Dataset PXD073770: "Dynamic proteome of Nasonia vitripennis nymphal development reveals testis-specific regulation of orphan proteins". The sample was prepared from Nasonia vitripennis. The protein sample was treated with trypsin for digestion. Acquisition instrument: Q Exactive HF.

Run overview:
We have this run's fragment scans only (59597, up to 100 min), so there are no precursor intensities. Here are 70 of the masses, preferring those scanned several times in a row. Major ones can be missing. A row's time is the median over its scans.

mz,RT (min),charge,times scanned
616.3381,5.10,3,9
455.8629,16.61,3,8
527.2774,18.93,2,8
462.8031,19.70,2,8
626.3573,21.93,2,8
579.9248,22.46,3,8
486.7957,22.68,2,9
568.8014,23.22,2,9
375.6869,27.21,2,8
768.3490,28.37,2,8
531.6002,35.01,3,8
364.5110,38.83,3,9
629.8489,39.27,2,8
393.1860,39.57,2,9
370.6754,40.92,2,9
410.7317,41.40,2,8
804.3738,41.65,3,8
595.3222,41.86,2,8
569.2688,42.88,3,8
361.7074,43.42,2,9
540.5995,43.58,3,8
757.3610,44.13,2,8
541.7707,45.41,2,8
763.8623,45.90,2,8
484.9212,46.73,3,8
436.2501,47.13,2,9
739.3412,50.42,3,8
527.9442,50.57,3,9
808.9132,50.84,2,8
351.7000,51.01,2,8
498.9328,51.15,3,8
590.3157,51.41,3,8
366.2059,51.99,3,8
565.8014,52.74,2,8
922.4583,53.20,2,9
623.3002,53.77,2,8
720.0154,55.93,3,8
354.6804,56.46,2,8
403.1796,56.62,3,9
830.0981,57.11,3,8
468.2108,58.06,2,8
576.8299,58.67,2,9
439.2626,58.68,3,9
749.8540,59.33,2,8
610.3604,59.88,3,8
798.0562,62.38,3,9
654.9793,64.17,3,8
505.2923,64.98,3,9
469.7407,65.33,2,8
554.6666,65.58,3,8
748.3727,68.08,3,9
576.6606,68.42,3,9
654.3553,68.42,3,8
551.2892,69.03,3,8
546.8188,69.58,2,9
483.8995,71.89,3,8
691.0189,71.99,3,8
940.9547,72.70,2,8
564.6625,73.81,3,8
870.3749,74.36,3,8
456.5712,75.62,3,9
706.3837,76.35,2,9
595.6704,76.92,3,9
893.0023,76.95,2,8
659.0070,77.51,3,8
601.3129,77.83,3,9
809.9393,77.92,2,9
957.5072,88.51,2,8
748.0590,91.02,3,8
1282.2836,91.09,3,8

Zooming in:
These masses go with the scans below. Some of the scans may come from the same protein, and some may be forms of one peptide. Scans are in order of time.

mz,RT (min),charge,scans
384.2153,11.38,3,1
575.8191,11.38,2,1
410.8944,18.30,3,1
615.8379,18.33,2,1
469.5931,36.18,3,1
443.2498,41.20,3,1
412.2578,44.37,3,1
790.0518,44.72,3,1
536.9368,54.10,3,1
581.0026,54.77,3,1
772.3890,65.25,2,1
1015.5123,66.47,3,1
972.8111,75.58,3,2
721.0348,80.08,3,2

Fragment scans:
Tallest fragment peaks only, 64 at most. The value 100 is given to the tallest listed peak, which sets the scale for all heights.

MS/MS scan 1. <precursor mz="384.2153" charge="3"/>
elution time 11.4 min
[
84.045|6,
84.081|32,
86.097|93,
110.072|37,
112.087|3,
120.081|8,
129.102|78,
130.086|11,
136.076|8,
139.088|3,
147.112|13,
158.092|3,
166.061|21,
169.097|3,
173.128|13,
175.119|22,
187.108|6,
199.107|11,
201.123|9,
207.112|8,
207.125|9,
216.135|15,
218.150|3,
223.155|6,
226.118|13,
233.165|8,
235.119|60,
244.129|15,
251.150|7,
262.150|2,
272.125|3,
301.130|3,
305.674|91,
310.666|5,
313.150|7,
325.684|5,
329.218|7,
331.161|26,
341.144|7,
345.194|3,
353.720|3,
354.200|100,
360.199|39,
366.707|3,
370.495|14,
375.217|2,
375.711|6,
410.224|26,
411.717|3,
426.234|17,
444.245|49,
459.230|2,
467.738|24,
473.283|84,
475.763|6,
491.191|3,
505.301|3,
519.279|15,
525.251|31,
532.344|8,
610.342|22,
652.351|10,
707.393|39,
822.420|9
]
Candidate: LSKDPHIANR
Assignment confidence: near certain
Source protein: DNA replication licensing factor MCM2 (A0A7M7LQN2)
Identified fragments:
immonium K-NH3: 84.081
immonium L/I: 86.097
immonium H: 110.072
immonium R-NH3: 112.087
y1-NH3: 158.092
a2: 173.128
y1: 175.119
b2: 201.123
int(PH-CO): 207.125
int(SK): 216.135
int(HI-CO): 223.155
int(PH): 235.119
int(KD): 244.129
int(HI): 251.150
b5-H2O^2+: 262.150
y5^2+: 305.674
int(SKD-H2O): 313.150
b3: 329.218
int(SKD): 331.161
y6^2+: 354.200
y3: 360.199
y7^2+: 411.717
b4-H2O: 426.234
b4: 444.245
y4: 473.283
y8^2+: 475.763
y9^2+: 519.279
y5: 610.342
y6: 707.393
y7: 822.420

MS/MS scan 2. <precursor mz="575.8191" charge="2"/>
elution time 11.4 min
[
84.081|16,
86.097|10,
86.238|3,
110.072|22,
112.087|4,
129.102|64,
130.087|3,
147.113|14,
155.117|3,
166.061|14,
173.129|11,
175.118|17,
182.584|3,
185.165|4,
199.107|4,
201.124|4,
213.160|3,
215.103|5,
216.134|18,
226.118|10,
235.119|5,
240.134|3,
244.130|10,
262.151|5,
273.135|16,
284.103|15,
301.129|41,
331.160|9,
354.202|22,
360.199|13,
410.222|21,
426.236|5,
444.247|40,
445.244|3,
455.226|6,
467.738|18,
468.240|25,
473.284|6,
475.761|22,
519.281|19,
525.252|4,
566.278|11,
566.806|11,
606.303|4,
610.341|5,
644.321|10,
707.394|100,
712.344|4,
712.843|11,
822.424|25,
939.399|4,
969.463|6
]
Same neutral mass as scan 1, in a different charge state and at about the same time. The peaks in common include scan 1's y3, y4, y5, y6, y6^2+, y7, y8^2+ and y9^2+.
Candidate: LSKDPHIANR
Assignment confidence: near certain
Source protein: DNA replication licensing factor MCM2 (A0A7M7LQN2)
Identified fragments:
immonium K-NH3: 84.081
immonium L/I: 86.097
immonium H: 110.072
immonium R-NH3: 112.087
a2: 173.129
y1: 175.118
b2: 201.124
int(SK): 216.134
int(PH): 235.119
int(KD): 244.130
b5-H2O^2+: 262.151
int(SKD): 331.160
y6^2+: 354.202
y3: 360.199
b4-H2O: 426.236
b4: 444.247
y4: 473.284
y8^2+: 475.761
y9^2+: 519.281
precursor-H2O^2+: 566.806
y5: 610.341
y6: 707.394
y7: 822.424

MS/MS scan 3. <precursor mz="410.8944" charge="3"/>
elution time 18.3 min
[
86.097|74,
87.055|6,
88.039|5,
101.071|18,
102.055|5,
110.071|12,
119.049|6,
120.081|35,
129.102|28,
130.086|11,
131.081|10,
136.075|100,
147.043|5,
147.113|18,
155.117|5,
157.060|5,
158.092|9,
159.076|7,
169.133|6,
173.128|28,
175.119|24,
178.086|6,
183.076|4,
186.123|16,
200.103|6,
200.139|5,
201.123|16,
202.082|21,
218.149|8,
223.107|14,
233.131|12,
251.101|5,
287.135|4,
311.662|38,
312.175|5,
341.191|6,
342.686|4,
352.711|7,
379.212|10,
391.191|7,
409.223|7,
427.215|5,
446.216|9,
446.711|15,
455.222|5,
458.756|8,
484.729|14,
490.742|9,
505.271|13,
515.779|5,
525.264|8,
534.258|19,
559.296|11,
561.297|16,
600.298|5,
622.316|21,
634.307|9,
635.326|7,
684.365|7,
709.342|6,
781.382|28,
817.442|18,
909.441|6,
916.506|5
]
Candidate: LSNVDQDKIAK
Assignment confidence: near certain
Source protein: DNA replication licensing factor MCM2 (A0A7M7LQN2)
Identified fragments:
immonium L/I: 86.097
immonium N: 87.055
immonium D: 88.039
immonium Q: 101.071
y1-H2O: 129.102
y1-NH3: 130.086
y1: 147.113
a2: 173.128
y2-H2O: 200.139
b2: 201.123
y2: 218.149
y7^2+: 409.223
y8^2+: 458.756
y9^2+: 515.779
y10^2+: 559.296
y7: 817.442
y8: 916.506

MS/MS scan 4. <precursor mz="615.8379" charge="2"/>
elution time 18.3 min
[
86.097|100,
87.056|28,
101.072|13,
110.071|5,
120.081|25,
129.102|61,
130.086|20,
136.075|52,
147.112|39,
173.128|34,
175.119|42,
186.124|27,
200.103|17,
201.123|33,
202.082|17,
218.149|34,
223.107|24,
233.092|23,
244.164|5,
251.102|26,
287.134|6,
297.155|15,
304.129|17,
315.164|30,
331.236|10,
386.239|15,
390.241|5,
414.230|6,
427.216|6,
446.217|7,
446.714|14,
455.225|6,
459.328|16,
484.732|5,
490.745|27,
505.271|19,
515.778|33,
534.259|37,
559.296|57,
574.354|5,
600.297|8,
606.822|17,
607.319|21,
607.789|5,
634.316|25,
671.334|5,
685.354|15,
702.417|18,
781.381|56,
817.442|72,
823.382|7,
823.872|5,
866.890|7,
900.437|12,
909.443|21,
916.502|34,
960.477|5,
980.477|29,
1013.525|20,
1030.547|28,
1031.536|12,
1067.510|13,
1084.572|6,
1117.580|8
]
Same neutral mass as scan 3, in a different charge state and at about the same time. Recurring here: that scan's b2, y1, y2, y7, y8, y9^2+ and y10^2+.
Candidate: LSNVDQDKIAK
Assignment confidence: near certain
Source protein: DNA replication licensing factor MCM2 (A0A7M7LQN2)
Identified fragments:
immonium L/I: 86.097
immonium N: 87.056
immonium Q: 101.072
y1-H2O: 129.102
y1-NH3: 130.086
y1: 147.112
a2: 173.128
b2: 201.123
int(SN): 202.082
y2: 218.149
b3-H2O: 297.155
b3: 315.164
y3: 331.236
a4: 386.239
b4: 414.230
y4: 459.328
y9^2+: 515.778
y10^2+: 559.296
y5: 574.354
precursor-H2O^2+: 606.822
precursor-NH3^2+: 607.319
y6: 702.417
y7: 817.442
b8: 900.437
y8: 916.502
b9: 1013.525
y9: 1030.547
b10: 1084.572
y10: 1117.580
Probably co-isolated: YSAQFESKDR [z=2] - y1 175.119, b2 251.102, y4 505.271, y5 634.316, y6 781.381, y7 909.443, y8 980.477, y9 1067.510

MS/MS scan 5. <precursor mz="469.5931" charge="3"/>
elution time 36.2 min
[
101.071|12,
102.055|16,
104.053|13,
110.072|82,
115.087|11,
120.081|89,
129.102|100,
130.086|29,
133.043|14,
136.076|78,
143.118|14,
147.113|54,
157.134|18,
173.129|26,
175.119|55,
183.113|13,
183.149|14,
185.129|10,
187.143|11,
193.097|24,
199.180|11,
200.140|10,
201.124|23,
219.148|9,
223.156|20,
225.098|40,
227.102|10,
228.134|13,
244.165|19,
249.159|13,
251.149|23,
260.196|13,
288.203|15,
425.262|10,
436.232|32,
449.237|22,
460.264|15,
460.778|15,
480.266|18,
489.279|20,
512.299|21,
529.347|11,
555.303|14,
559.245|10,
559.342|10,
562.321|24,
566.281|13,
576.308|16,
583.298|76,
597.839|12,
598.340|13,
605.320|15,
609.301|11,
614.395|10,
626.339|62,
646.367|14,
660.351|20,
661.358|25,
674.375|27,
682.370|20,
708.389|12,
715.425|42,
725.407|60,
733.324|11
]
Candidate: HLANFVVNSHIR
Assignment confidence: near certain
Source protein: DNA replication licensing factor MCM2 (A0A7M7LQN2)
Identified fragments:
immonium H: 110.072
immonium F: 120.081
y1: 175.119
a2: 223.156
b2: 251.149
y2: 288.203
y3: 425.262
b4: 436.232
y4: 512.299
a5: 555.303
b5-NH3: 566.281
b5: 583.298
y5-NH3: 609.301
y5: 626.339
b6: 682.370
y6-NH3: 708.389
y6: 725.407

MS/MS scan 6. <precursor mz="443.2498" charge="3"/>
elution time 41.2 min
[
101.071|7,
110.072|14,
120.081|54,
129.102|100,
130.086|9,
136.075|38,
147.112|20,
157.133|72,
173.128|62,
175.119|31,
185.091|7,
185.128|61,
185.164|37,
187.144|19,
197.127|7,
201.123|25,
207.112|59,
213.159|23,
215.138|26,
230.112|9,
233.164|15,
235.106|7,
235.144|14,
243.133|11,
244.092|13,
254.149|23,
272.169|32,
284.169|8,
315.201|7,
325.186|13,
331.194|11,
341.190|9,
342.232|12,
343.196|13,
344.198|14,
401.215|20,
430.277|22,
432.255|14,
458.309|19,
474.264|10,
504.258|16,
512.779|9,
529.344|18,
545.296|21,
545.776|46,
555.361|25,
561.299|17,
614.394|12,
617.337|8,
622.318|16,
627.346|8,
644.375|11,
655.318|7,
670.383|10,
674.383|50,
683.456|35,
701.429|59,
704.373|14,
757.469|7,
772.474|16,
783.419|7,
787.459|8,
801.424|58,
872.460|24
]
Candidate: IAASIAPSIYGHK
Assignment confidence: near certain
Source protein: DNA replication licensing factor MCM2 (A0A7M7LQN2)
Identified fragments:
immonium H: 110.072
y1-H2O: 129.102
y1-NH3: 130.086
immonium Y: 136.075
y1: 147.112
a2: 157.133
b2: 185.128
int(AAS): 230.112
y2: 284.169
a4: 315.201
b4-H2O: 325.186
y3: 341.190
b4: 343.196
y7^2+: 401.215
y4: 504.258
y5: 617.337
int(PSIYGH): 655.318
y6: 704.373
y7-H2O: 783.419
y7: 801.424
y8: 872.460

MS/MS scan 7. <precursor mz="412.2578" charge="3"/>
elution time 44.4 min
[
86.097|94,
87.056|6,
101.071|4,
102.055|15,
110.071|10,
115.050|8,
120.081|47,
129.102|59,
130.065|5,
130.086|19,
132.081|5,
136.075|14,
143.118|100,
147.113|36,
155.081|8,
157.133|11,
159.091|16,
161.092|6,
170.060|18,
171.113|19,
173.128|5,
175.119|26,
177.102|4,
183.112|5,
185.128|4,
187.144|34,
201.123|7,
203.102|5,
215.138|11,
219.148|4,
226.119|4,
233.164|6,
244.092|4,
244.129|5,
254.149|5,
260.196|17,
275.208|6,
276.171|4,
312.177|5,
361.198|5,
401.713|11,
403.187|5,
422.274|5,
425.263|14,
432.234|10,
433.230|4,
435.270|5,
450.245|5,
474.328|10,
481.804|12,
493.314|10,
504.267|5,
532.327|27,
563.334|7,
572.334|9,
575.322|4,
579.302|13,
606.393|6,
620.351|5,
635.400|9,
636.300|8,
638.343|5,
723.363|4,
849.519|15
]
Candidate: GLTLDKLAFKK isolated at M+1
Assignment confidence: near certain
Source protein: DNA replication licensing factor MCM2 (A0A7M7LQN2)
Identified fragments:
immonium L/I: 86.097
immonium F: 120.081
y1-H2O: 129.102
y1-NH3: 130.086
a2: 143.118
y1: 147.113
int(LA-CO): 157.133
b2: 171.113
int(LA): 185.128
int(LT-CO): 187.144
int(LT): 215.138
int(DK): 244.129
b3-H2O: 254.149
y2: 275.208
int(FK): 276.171
y3: 422.274
y7^2+: 425.263
y8^2+: 481.804
y4: 493.314
y9^2+: 532.327
y5: 606.393
y7: 849.519

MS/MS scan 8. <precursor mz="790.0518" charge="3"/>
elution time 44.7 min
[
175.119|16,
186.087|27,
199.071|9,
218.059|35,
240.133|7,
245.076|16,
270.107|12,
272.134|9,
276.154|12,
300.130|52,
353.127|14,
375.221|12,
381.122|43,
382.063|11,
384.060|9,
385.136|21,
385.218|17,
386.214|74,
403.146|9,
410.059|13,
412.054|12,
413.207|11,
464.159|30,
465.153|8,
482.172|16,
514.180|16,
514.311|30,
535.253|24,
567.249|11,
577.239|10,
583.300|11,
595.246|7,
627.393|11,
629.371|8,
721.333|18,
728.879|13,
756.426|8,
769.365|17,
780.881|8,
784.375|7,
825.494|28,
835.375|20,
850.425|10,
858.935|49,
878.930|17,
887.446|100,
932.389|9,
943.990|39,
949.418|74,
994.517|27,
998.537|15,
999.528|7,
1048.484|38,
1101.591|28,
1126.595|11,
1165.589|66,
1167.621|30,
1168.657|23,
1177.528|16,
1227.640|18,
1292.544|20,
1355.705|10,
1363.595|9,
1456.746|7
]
Candidate: C[Carbamidomethyl]GYTLGPYTQTQNQEIKPNR
Assignment confidence: near certain
Source protein: DNA replication licensing factor MCM2 (A0A7M7LQN2)
Identified fragments:
y1: 175.119
b2: 218.059
y2-NH3: 272.134
a3: 353.127
b3: 381.122
y3: 386.214
b4-H2O: 464.159
b4: 482.172
y4: 514.311
b5-H2O: 577.239
y5: 627.393
y12^2+: 728.879
precursor-NH3^3+: 784.375
y14-NH3^2+: 850.425
y14^2+: 858.935
y15-NH3^2+: 878.930
y15^2+: 887.446
y16^2+: 943.990
y17^2+: 994.517
y8: 998.537
y9: 1126.595
y10: 1227.640
y11: 1355.705
y12: 1456.746
Probably co-isolated: ESADEVNNWC[Carbamidomethyl]VEK [z=2] - y2 276.154, y3 375.221, b4 403.146, y4 535.253, y5 721.333, y6 835.375, y7 949.418, y8 1048.484, y9 1177.528, y11 1363.595

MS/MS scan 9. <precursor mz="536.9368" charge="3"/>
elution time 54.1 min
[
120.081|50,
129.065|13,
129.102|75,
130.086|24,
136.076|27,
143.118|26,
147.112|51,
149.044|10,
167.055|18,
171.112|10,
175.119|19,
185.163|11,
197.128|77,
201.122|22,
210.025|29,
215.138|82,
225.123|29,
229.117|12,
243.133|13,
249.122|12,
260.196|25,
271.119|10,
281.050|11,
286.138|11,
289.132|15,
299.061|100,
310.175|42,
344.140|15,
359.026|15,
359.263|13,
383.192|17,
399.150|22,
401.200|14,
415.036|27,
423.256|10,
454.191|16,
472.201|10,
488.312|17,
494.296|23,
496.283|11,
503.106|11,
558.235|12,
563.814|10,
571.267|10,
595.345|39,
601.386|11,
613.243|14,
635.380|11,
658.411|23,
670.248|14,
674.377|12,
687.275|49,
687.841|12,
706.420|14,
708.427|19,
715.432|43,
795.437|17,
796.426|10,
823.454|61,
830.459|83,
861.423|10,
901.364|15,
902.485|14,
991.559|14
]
Candidate: C[Carbamidomethyl]KPGDEVDLTAIYK
Assignment confidence: near certain
Source protein: DNA replication licensing factor MCM2 (A0A7M7LQN2)
Identified fragments:
y1-H2O: 129.102
y1-NH3: 130.086
immonium Y: 136.076
y1: 147.112
b2-H2O: 271.119
b2: 289.132
y2: 310.175
b6^2+: 344.140
int(PGDE): 399.150
int(DLTA): 401.200
y3: 423.256
y4: 494.296
b5: 558.235
y5: 595.345
int(PGDEVD): 613.243
b6-NH3: 670.248
b6: 687.275
y6: 708.427
y7: 823.454
b8: 901.364

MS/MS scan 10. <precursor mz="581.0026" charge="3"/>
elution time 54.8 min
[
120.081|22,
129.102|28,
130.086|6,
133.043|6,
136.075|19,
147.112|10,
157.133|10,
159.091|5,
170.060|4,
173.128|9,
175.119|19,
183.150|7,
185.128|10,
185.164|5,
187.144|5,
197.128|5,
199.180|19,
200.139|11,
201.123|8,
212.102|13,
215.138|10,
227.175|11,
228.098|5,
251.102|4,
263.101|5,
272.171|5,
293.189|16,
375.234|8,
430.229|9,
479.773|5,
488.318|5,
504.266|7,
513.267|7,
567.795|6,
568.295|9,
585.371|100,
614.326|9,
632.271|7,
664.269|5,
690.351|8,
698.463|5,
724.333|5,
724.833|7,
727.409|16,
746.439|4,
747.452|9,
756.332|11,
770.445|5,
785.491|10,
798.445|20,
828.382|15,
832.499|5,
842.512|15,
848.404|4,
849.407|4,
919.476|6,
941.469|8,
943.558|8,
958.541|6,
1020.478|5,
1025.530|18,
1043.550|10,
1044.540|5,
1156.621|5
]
Candidate: LRQESLATGSLPITVR
Assignment confidence: near certain
Source protein: DNA replication licensing factor MCM2 (A0A7M7LQN2)
Identified fragments:
int(LA-CO): 157.133
int(SL-CO): 173.128
y1: 175.119
int(LA): 185.128
int(IT-CO): 187.144
int(IT-H2O): 197.128
int(SL): 201.123
int(IT): 215.138
y5^2+: 293.189
y3: 375.234
y4: 488.318
b10-H2O^2+: 513.267
y5: 585.371
b5: 614.326
y6: 698.463
b6: 727.409
y7: 785.491
b7: 798.445
y8: 842.512
y9: 943.558
b10-H2O: 1025.530
b10: 1043.550
b11: 1156.621

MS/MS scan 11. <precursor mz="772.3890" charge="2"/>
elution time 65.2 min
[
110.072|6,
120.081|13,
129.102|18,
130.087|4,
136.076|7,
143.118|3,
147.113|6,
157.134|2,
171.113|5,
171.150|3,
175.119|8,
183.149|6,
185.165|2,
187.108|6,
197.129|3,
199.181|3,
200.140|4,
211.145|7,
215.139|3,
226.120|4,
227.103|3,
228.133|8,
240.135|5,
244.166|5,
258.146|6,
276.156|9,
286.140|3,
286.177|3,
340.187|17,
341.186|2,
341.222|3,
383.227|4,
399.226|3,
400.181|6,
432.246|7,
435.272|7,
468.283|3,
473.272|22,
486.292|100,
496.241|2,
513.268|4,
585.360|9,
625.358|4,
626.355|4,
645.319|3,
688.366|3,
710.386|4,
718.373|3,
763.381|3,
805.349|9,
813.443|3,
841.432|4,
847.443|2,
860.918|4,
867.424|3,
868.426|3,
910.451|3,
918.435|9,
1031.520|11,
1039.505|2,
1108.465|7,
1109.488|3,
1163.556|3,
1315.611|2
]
Candidate: GDINILIC[Carbamidomethyl]GDPGTAK
Assignment confidence: very likely
Source protein: DNA replication licensing factor MCM2 (A0A7M7LQN2)
Identified fragments:
y1-H2O: 129.102
y1-NH3: 130.087
y1: 147.113
y2-H2O: 200.140
a3: 258.146
b3: 286.140
b4: 400.181
y5: 473.272
b5-NH3: 496.241
b5: 513.268
b6: 626.355
y7: 645.319
precursor-H2O^2+: 763.381
y8: 805.349
y9: 918.435
y10: 1031.520

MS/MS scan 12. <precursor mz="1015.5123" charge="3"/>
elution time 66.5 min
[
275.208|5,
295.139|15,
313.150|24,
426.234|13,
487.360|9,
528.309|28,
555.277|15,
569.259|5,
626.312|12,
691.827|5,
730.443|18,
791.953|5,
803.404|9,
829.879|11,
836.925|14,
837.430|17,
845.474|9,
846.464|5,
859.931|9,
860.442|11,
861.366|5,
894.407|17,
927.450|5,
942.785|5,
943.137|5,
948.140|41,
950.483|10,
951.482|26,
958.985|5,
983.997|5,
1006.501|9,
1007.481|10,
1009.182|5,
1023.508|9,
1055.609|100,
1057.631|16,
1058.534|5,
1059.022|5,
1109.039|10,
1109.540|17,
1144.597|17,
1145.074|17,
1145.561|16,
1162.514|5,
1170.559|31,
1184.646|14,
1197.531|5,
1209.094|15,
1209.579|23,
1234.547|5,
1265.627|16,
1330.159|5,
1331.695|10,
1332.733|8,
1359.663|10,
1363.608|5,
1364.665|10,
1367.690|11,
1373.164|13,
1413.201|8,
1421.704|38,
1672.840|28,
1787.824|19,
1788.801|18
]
Candidate: TVPSQLEATAEKDPDEFEPLDQDVLKK isolated at M+2
Assignment confidence: near certain
Source protein: DNA replication licensing factor MCM2 (A0A7M7LQN2)
Identified fragments:
y2: 275.208
int(PSQ-H2O): 295.139
int(PSQ): 313.150
int(PSQL): 426.234
y4: 487.360
y9^2+: 528.309
int(PSQLE): 555.277
int(PLDQD): 569.259
int(PSQLEA): 626.312
y6: 730.443
y14^2+: 836.925
y14^2+ isotope: 837.430
y7: 845.474
y25^3+: 948.140
precursor-NH3^3+: 1009.182
y9: 1055.609
y18^2+: 1058.534
y19^2+: 1109.039
b11-H2O: 1109.540
y10: 1184.646
y21^2+: 1209.094
y22^2+: 1265.627
y24-NH3^2+: 1364.665
y24^2+: 1373.164
y25-NH3^2+: 1413.201
y25^2+: 1421.704
y14: 1672.840

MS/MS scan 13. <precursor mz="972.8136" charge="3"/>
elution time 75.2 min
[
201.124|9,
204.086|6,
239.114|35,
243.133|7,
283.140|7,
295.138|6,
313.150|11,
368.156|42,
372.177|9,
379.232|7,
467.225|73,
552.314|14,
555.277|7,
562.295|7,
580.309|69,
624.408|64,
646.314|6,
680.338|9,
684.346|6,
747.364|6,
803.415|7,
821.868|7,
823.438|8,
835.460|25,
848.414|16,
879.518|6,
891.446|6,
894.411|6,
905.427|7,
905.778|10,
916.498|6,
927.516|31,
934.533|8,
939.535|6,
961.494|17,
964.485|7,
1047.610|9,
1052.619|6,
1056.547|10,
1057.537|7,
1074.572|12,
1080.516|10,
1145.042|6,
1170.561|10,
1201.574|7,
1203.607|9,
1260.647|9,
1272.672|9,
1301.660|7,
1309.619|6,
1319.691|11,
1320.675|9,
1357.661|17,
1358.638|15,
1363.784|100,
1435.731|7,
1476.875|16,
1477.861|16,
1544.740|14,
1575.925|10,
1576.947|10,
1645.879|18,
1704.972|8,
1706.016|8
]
Candidate: TVPSQLEATAEKDPDEFEPLDQDVLK isolated at M+2
Assignment confidence: very likely
Source protein: DNA replication licensing factor MCM2 (A0A7M7LQN2)
Identified fragments:
b2: 201.124
y14-NH3^2+: 821.868
y8: 927.516
y9: 1056.547
y19^2+: 1080.516
y20^2+: 1145.042
y21^2+: 1201.574
y10: 1203.607
y24^2+: 1357.661
y13: 1544.740

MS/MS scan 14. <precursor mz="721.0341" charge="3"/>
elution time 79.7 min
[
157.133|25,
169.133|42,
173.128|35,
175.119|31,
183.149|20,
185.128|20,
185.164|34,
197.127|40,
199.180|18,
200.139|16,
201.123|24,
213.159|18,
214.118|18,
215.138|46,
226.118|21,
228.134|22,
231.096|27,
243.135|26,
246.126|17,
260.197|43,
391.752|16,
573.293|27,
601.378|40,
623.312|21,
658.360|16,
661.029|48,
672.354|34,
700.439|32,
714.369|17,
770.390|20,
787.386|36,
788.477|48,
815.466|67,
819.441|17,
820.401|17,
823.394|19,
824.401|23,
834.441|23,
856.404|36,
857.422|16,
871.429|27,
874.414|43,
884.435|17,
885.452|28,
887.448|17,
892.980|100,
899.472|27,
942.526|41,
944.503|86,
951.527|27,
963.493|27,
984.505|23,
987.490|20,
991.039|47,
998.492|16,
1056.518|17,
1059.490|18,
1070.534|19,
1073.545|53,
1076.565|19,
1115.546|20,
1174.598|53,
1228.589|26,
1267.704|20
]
Candidate: DSKEIVDSLTEEDVNNILK
Assignment confidence: near certain
Source protein: DNA replication licensing factor MCM2 (A0A7M7LQN2)
Identified fragments:
y2: 260.197
b5: 573.293
y5: 601.378
b6: 672.354
y6: 700.439
b7: 787.386
y7: 815.466
b8-H2O: 856.404
b8: 874.414
y8: 944.503
b9: 987.490
y9-NH3: 1056.518
b10-H2O: 1070.534
y9: 1073.545
y10: 1174.598

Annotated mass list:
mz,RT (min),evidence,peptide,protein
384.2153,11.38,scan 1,LSKDPHIANR,DNA replication licensing factor MCM2 (A0A7M7LQN2)
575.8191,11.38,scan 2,LSKDPHIANR,DNA replication licensing factor MCM2 (A0A7M7LQN2)
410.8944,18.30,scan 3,LSNVDQDKIAK,DNA replication licensing factor MCM2 (A0A7M7LQN2)
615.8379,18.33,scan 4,LSNVDQDKIAK,DNA replication licensing factor MCM2 (A0A7M7LQN2)
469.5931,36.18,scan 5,HLANFVVNSHIR,DNA replication licensing factor MCM2 (A0A7M7LQN2)
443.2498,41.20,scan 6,IAASIAPSIYGHK,DNA replication licensing factor MCM2 (A0A7M7LQN2)
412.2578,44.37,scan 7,GLTLDKLAFKK isolated at M+1,DNA replication licensing factor MCM2 (A0A7M7LQN2)
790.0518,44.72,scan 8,C[Carbamidomethyl]GYTLGPYTQTQNQEIKPNR,DNA replication licensing factor MCM2 (A0A7M7LQN2)
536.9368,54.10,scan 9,C[Carbamidomethyl]KPGDEVDLTAIYK,DNA replication licensing factor MCM2 (A0A7M7LQN2)
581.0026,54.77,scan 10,LRQESLATGSLPITVR,DNA replication licensing factor MCM2 (A0A7M7LQN2)
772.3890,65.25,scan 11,GDINILIC[Carbamidomethyl]GDPGTAK,DNA replication licensing factor MCM2 (A0A7M7LQN2)
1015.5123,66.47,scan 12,TVPSQLEATAEKDPDEFEPLDQDVLKK isolated at M+2,DNA replication licensing factor MCM2 (A0A7M7LQN2)
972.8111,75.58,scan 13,TVPSQLEATAEKDPDEFEPLDQDVLK isolated at M+2,DNA replication licensing factor MCM2 (A0A7M7LQN2)
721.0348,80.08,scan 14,DSKEIVDSLTEEDVNNILK,DNA replication licensing factor MCM2 (A0A7M7LQN2)

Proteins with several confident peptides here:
- Scans 1, 2, 3, 4, 5, 6, 7, 8, 9, 10, 11, 12, 13 and 14: 12 peptides of DNA replication licensing factor MCM2 (A0A7M7LQN2). These scans cover residues 303-322, 377-390, 419-460, 486-500, 645-656, 665-691, 704-714, 719-734 and 807-817 of its 879 residues.